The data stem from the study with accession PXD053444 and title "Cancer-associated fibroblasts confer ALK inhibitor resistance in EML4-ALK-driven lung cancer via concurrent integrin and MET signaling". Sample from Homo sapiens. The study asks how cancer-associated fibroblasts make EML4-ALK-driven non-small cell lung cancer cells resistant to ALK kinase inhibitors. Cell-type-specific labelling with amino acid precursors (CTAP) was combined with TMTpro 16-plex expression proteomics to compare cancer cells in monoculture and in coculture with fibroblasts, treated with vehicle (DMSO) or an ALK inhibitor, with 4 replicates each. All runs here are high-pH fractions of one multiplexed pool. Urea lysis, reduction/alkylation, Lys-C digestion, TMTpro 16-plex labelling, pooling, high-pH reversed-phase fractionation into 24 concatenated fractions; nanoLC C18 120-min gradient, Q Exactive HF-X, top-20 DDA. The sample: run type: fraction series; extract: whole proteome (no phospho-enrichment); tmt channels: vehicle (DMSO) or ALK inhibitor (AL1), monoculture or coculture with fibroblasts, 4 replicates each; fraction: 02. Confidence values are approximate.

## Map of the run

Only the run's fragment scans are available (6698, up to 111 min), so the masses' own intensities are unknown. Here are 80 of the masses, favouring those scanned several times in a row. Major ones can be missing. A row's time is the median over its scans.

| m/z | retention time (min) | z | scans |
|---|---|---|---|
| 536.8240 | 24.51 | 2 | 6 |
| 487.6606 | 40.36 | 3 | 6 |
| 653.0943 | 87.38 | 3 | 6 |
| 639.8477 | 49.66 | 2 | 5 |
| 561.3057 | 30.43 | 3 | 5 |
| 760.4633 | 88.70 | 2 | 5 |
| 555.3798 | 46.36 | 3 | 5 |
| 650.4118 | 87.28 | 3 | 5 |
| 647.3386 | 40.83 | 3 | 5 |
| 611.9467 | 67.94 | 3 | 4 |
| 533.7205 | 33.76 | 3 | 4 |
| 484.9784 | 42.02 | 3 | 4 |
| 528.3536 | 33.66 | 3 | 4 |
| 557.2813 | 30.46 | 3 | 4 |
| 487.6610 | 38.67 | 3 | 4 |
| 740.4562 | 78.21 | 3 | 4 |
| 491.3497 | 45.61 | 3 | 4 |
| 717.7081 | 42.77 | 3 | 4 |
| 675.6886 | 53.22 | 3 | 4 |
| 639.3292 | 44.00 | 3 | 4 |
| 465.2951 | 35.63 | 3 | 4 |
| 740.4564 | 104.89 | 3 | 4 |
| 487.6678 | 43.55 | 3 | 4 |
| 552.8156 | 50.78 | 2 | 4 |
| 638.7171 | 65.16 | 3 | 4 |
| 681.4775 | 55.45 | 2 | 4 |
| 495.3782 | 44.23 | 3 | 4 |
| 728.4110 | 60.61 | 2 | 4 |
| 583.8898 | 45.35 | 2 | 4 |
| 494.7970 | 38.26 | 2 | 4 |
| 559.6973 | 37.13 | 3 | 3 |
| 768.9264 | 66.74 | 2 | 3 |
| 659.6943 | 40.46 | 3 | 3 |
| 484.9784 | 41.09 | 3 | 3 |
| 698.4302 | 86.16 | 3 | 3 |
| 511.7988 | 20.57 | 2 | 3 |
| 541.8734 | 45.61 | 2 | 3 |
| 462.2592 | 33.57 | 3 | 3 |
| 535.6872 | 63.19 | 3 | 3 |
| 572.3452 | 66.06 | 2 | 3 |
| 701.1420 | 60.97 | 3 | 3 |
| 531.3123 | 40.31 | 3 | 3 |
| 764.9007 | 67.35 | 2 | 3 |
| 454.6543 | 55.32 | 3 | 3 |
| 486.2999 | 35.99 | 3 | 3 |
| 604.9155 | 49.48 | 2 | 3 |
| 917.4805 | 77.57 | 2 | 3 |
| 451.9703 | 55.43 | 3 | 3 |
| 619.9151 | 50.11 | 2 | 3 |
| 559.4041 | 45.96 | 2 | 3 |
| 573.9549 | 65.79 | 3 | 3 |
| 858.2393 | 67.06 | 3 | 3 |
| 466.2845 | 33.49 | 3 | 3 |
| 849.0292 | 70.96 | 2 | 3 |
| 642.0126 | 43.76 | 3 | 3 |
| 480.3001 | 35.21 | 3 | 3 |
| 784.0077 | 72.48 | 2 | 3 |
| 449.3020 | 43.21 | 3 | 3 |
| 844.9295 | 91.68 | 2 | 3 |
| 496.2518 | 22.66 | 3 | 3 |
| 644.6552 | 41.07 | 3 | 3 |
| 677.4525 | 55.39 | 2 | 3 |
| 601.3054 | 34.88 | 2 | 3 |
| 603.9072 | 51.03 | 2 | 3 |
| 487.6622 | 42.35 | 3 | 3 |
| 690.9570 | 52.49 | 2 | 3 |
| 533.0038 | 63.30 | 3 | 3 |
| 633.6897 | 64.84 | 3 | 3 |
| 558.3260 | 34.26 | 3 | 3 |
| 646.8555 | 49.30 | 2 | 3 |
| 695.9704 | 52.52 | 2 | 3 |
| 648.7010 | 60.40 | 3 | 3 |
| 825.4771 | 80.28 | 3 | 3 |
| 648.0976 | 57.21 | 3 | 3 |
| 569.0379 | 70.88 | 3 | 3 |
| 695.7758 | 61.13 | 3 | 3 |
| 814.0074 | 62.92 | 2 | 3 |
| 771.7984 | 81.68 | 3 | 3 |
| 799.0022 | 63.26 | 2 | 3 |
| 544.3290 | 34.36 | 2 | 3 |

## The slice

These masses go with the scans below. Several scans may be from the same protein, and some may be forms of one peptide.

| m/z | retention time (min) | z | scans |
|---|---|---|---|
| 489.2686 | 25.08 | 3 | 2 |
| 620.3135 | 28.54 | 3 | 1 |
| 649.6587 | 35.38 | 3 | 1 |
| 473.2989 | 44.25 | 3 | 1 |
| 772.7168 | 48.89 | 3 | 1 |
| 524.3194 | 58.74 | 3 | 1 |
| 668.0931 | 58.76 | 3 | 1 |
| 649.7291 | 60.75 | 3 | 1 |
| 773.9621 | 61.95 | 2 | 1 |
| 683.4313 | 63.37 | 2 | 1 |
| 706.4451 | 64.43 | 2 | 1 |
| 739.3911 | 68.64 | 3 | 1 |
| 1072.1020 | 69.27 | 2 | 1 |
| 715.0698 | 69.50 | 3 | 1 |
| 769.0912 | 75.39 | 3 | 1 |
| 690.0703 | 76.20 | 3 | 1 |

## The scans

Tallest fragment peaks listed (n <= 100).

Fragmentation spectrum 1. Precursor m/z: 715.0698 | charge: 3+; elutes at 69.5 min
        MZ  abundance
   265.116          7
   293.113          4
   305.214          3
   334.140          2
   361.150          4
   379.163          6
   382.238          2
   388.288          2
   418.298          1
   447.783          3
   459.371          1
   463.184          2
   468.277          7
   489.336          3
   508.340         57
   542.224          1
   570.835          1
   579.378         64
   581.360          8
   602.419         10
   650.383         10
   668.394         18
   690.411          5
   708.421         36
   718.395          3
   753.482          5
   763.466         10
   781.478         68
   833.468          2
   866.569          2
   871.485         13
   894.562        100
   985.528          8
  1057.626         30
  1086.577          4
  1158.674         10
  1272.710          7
Interpretation: [TMTpro]-YISLIYTNYEAGK[TMTpro] (99%)
From: Glutathione S-transferase P (GSTP1, P09211)
Fragment matches: 265.116: int. YT | 293.113: int. YE | 305.214: whole tag | 361.150: int. YTN-H2O | 379.163: int. YTN | 468.277: b_1 | 508.340: y_2 | 542.224: int. YTNY | 579.378: y_3 | 581.360: b_2 | 650.383: b_3-H2O | 668.394: b_3 | 690.411: y_4-H2O | 708.421: y_4 | 753.482: a_4 | 763.466: b_4-H2O | 781.478: b_4 | 866.569: a_5 | 871.485: y_5 | 894.562: b_5 | 985.528: y_6 | 1057.626: b_6 | 1086.577: y_7 | 1158.674: b_7 | 1272.710: b_8

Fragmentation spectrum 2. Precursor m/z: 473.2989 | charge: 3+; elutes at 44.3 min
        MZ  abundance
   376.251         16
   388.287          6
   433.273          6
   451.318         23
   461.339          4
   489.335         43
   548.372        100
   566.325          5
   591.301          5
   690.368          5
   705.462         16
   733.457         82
Interpretation: [TMTpro]-ALPFHPK[TMTpro] (99%)
From: Semaphorin-3C (SEMA3C, Q99985)
Fragment matches: 376.251: b_1 | 451.318: y_1 | 461.339: a_2 | 489.335: b_2 | 548.372: y_2 | 705.462: a_4 | 733.457: b_4

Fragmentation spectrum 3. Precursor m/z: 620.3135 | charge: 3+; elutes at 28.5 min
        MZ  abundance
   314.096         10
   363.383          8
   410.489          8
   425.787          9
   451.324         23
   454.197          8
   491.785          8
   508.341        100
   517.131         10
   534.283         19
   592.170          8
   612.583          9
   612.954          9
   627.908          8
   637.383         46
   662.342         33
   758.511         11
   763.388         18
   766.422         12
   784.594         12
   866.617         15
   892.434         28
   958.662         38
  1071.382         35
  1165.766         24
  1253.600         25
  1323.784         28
Interpretation: [TMTpro]-DGGQTESNEEGK[TMTpro] (99%)
From: Ubiquitin-associated protein 2-like (UBAP2L, Q14157)
Fragment matches: 451.324: y_1 | 508.341: y_2 | 534.283: b_3 | 637.383: y_3 | 662.342: b_4 | 763.388: b_5 | 766.422: y_4 | 892.434: b_6

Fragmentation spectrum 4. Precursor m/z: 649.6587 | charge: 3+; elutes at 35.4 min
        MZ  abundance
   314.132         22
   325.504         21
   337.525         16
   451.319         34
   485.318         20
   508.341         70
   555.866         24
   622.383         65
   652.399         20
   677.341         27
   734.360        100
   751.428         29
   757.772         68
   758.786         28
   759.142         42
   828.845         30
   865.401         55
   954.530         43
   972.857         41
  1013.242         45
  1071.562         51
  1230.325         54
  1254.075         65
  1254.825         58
Interpretation: [TMTpro]-EENGMETTENGK[TMTpro] (99%)
From: Integrator complex subunit 13 (INTS13, Q9NVM9)
Fragment matches: 451.319: y_1 | 508.341: y_2 | 622.383: y_3 | 677.341: b_3 | 734.360: b_4 | 751.428: y_4 | 865.401: b_5

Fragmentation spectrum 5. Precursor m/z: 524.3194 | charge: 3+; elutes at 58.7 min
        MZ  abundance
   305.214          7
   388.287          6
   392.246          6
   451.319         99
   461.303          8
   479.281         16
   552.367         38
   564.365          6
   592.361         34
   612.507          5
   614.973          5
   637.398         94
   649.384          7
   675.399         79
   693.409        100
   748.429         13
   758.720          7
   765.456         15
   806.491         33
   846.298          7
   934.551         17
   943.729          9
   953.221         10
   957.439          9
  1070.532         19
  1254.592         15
Interpretation: [TMTpro]-SSLTLQWK[TMTpro] (99%)
From: Fibronectin type III domain-containing protein 3B (FNDC3B, Q53EP0)
Fragment matches: 305.214: whole tag | 392.246: b_1 | 451.319: y_1 | 479.281: b_2 | 564.365: a_3 | 592.361: b_3 | 637.398: y_2 | 675.399: b_4-H2O | 693.409: b_4 | 748.429: y_3-NH3 | 765.456: y_3 | 806.491: b_5 | 934.551: b_6

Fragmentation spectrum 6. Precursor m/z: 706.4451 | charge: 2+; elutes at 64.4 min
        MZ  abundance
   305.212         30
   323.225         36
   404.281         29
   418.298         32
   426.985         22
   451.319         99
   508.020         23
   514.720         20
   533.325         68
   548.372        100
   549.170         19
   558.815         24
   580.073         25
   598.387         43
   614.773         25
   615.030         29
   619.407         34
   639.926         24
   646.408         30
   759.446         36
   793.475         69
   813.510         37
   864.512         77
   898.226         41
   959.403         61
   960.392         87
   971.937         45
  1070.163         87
Interpretation: [TMTpro]-LDIFAPK[TMTpro] (99%)
From: Solute carrier family 35 member E3 (SLC35E3, Q7Z769)
Fragment matches: 305.212: whole tag | 418.298: b_1 | 451.319: y_1 | 533.325: b_2 | 548.372: y_2 | 619.407: y_3 | 646.408: b_3 | 793.475: b_4 | 864.512: b_5

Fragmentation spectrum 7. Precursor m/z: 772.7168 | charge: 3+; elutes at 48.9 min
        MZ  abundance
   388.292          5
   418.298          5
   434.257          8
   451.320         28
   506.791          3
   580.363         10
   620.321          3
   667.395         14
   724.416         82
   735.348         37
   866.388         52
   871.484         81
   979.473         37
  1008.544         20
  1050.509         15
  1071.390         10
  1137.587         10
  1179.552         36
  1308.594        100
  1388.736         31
Interpretation: [TMTpro]-EGEDMIAEEHFGSEK[TMTpro] (99%)
From: Spectrin beta chain, non-erythrocytic 1 (SPTBN1, Q01082)
Fragment matches: 434.257: b_1 | 451.320: y_1 | 580.363: y_2 | 620.321: b_3 | 667.395: y_3 | 724.416: y_4 | 735.348: b_4 | 866.388: b_5 | 871.484: y_5 | 979.473: b_6 | 1008.544: y_6 | 1050.509: b_7 | 1137.587: y_7 | 1179.552: b_8 | 1308.594: b_9

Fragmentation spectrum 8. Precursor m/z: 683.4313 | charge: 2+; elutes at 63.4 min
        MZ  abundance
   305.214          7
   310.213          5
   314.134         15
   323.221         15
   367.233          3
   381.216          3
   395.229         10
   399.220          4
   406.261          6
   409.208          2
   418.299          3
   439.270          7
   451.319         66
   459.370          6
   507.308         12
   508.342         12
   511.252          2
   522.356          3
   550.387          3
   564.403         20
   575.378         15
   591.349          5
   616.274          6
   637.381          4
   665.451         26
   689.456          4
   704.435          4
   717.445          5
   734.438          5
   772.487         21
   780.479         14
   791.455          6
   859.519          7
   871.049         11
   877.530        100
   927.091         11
Interpretation: [TMTpro]-LAPDTLK[TMTpro] (99%)
From: Dynein axonemal heavy chain 10 (DNAH10, Q8IVF4)
Fragment matches: 305.214: whole tag | 314.134: int. PDT | 418.299: b_1 | 439.270: y_5++ | 451.319: y_1 | 564.403: y_2 | 665.451: y_3 | 780.479: y_4 | 859.519: y_5-H2O | 877.530: y_5

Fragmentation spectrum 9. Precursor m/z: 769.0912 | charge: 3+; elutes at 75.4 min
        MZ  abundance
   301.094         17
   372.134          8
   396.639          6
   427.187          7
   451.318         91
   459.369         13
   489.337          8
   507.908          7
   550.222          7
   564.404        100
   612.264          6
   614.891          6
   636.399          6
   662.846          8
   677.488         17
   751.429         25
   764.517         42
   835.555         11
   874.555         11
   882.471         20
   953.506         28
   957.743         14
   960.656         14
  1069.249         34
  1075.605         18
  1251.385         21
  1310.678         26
Interpretation: [TMTpro]-LAFDMATNAAC[Carbamidomethyl]ASLLK[TMTpro] (99%)
From: Osteoclast-stimulating factor 1 (OSTF1, Q92882)
Fragment matches: 451.318: y_1 | 489.337: b_2 | 564.404: y_2 | 636.399: b_3 | 677.488: y_3 | 751.429: b_4 | 764.517: y_4 | 835.555: y_5 | 882.471: b_5 | 953.506: b_6 | 1310.678: b_10

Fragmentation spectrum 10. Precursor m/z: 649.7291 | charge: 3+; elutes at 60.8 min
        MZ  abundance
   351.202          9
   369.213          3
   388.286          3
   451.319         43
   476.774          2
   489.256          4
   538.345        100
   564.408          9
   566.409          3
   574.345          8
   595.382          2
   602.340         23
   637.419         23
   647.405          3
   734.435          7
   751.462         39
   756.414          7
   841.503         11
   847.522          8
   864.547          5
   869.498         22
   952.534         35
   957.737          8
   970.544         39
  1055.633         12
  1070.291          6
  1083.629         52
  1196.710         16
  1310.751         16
Interpretation: AFRNIPGITLLNVSK[TMTpro] (99%)
From: Large ribosomal subunit protein uL4 (RPL4, P36578)
Fragment matches: 369.213: int. PGIT | 451.319: y_1 | 476.774: b_9-H2O++ | 489.256: b_4 | 574.345: a_5 | 595.382: int. PGITLL | 602.340: b_5 | 637.419: y_3 | 734.435: y_4-NH3 | 751.462: y_4 | 756.414: b_7 | 841.503: a_8 | 847.522: y_5-NH3 | 864.547: y_5 | 869.498: b_8 | 952.534: b_9-H2O | 970.544: b_9 | 1055.633: a_10 | 1083.629: b_10 | 1196.710: b_11 | 1310.751: b_12

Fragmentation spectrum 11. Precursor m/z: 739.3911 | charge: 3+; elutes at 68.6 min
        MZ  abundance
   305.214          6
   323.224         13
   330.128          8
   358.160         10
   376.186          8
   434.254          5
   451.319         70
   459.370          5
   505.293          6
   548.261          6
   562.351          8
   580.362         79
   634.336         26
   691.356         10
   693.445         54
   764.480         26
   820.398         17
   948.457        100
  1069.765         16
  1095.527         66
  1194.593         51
Interpretation: [TMTpro]-EAEGEQFVEEALEK[TMTpro] (99%)
From: Interferon-induced protein with tetratricopeptide repeats 3 (IFIT3, O14879)
Fragment matches: 305.214: whole tag | 330.128: int. EEA | 358.160: int. VEE | 376.186: int. FVE | 434.254: b_1 | 451.319: y_1 | 505.293: b_2 | 562.351: y_2-H2O | 580.362: y_2 | 634.336: b_3 | 691.356: b_4 | 693.445: y_3 | 764.480: y_4 | 820.398: b_5 | 948.457: b_6 | 1095.527: b_7 | 1194.593: b_8

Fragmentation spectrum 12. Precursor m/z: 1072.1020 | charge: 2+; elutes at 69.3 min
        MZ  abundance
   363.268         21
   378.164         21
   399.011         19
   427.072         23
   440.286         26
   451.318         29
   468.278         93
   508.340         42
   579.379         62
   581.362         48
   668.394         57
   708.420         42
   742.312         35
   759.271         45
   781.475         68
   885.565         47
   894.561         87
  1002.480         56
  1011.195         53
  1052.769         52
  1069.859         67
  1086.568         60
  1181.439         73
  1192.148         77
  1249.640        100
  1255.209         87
The same neutral mass as scan 1, at another charge and at about the same time. Recurring here: that scan's b_2, b_3, b_4, b_5, y_2, y_3, y_4 and y_7.
Interpretation: [TMTpro]-YISLIYTNYEAGK[TMTpro] (99%)
From: Glutathione S-transferase P (GSTP1, P09211)
Fragment matches: 440.286: a_1 | 451.318: y_1 | 468.278: b_1 | 508.340: y_2 | 579.379: y_3 | 581.362: b_2 | 668.394: b_3 | 708.420: y_4 | 781.475: b_4 | 894.561: b_5 | 1086.568: y_7 | 1249.640: y_8

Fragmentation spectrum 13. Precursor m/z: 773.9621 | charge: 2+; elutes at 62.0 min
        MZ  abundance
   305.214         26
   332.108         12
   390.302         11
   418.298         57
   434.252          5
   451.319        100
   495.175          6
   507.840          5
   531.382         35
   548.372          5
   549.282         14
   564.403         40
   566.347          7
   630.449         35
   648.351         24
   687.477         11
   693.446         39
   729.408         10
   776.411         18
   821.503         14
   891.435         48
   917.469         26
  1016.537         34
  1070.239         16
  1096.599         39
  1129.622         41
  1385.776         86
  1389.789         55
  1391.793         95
Interpretation: [TMTpro]-ILVGMYDK[TMTpro] (99%)
From: Isoform 8 of Breast cancer anti-estrogen resistance protein 1 (BCAR1, P56945-8) (or a close relative)
Fragment matches: 305.214: whole tag | 390.302: a_1 | 418.298: b_1 | 451.319: y_1 | 531.382: b_2 | 566.347: y_2 | 630.449: b_3 | 687.477: b_4 | 729.408: y_3 | 917.469: y_5 | 1016.537: y_6 | 1096.599: b_7 | 1129.622: y_7

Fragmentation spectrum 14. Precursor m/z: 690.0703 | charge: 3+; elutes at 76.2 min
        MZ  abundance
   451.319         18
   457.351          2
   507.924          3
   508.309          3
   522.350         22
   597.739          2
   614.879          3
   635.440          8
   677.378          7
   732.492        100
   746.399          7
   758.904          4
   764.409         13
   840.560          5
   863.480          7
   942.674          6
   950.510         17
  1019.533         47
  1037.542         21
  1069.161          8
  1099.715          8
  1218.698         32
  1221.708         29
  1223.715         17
Interpretation: [TMTpro]-SGLDSVSSWLPLAK[TMTpro] (99%)
From: Alpha- and gamma-adaptin-binding protein p34 (AAGAB, Q6PD74)
Fragment matches: 451.319: y_1 | 635.440: y_3 | 677.378: b_4 | 732.492: y_4 | 746.399: b_5-H2O | 764.409: b_5 | 863.480: b_6 | 950.510: b_7 | 1019.533: b_8-H2O | 1037.542: b_8

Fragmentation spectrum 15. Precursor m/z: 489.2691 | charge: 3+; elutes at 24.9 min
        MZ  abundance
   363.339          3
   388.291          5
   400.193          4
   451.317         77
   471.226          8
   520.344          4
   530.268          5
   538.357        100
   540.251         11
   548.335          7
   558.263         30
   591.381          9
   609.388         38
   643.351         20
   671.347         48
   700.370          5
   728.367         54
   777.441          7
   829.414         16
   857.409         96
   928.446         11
Interpretation: NREASLGEASK[TMTpro] (99%)
From: Spectrin beta chain, non-erythrocytic 1 (SPTBN1, Q01082)
Fragment matches: 400.193: b_3 | 451.317: y_1 | 471.226: b_4 | 520.344: y_2-H2O | 530.268: a_5 | 540.251: b_5-H2O | 558.263: b_5 | 591.381: y_3-H2O | 609.388: y_3 | 643.351: a_6 | 671.347: b_6 | 700.370: a_7 | 728.367: b_7 | 777.441: y_5-H2O | 829.414: a_8 | 857.409: b_8 | 928.446: b_9

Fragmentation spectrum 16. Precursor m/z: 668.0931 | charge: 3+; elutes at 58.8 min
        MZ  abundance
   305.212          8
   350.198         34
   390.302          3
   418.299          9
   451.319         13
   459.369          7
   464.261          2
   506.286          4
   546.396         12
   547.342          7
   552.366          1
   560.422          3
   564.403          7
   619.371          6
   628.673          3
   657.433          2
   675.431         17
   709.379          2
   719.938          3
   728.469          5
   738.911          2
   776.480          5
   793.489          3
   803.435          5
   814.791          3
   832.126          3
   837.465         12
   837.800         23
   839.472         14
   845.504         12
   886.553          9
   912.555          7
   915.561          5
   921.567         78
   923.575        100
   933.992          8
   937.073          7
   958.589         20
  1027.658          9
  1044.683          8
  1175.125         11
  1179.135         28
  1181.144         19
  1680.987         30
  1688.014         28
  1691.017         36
Interpretation: [TMTpro]-LEQLGIPRQVLK[TMTpro] (99%)
From: Rho GTPase-activating protein 1 (ARHGAP1, Q07960)
Fragment matches: 305.212: whole tag | 390.302: a_1 | 418.299: b_1 | 451.319: y_1 | 546.396: y_2-H2O | 547.342: b_2 | 564.403: y_2 | 719.938: b_10++ | 728.469: y_10++ | 776.480: b_11++ | 845.504: b_5 | 958.589: b_6 | 1027.658: y_6-NH3 | 1044.683: y_6

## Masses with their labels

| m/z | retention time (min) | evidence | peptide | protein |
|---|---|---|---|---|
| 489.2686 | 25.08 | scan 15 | NREASLGEASK[TMTpro] | SPTBN1 |
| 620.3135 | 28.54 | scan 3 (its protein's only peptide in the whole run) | [TMTpro]-DGGQTESNEEGK[TMTpro] | UBAP2L (rests on one peptide) |
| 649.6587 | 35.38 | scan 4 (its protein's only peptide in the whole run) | [TMTpro]-EENGMETTENGK[TMTpro] | INTS13 (rests on one peptide) |
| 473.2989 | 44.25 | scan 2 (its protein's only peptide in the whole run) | [TMTpro]-ALPFHPK[TMTpro] | SEMA3C (rests on one peptide) |
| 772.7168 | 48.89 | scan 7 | [TMTpro]-EGEDMIAEEHFGSEK[TMTpro] | SPTBN1 |
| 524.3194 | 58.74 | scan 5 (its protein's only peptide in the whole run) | [TMTpro]-SSLTLQWK[TMTpro] | FNDC3B (rests on one peptide) |
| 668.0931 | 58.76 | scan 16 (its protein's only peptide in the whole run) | [TMTpro]-LEQLGIPRQVLK[TMTpro] | ARHGAP1 (rests on one peptide) |
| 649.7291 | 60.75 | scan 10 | AFRNIPGITLLNVSK[TMTpro] | RPL4 |
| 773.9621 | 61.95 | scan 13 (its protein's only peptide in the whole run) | [TMTpro]-ILVGMYDK[TMTpro] | BCAR1 (or a close relative) (rests on one peptide) |
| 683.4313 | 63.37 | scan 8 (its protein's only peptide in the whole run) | [TMTpro]-LAPDTLK[TMTpro] | DNAH10 (rests on one peptide) |
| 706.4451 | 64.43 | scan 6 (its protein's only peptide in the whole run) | [TMTpro]-LDIFAPK[TMTpro] | SLC35E3 (rests on one peptide) |
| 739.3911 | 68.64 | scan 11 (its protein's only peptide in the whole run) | [TMTpro]-EAEGEQFVEEALEK[TMTpro] | IFIT3 (rests on one peptide) |
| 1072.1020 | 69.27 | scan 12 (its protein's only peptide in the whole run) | [TMTpro]-YISLIYTNYEAGK[TMTpro] | GSTP1 (rests on one peptide) |
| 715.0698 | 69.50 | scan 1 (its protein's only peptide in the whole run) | [TMTpro]-YISLIYTNYEAGK[TMTpro] | GSTP1 (rests on one peptide) |
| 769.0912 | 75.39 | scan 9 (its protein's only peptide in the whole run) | [TMTpro]-LAFDMATNAAC[Carbamidomethyl]ASLLK[TMTpro] | OSTF1 (rests on one peptide) |
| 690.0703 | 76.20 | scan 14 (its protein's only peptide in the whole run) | [TMTpro]-SGLDSVSSWLPLAK[TMTpro] | AAGAB (rests on one peptide) |

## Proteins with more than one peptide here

- Scans 7 and 15: 2 peptides of Spectrin beta chain, non-erythrocytic 1 (SPTBN1, Q01082). These scans cover residues 700-714 and 1053-1063 of its 2364 residues.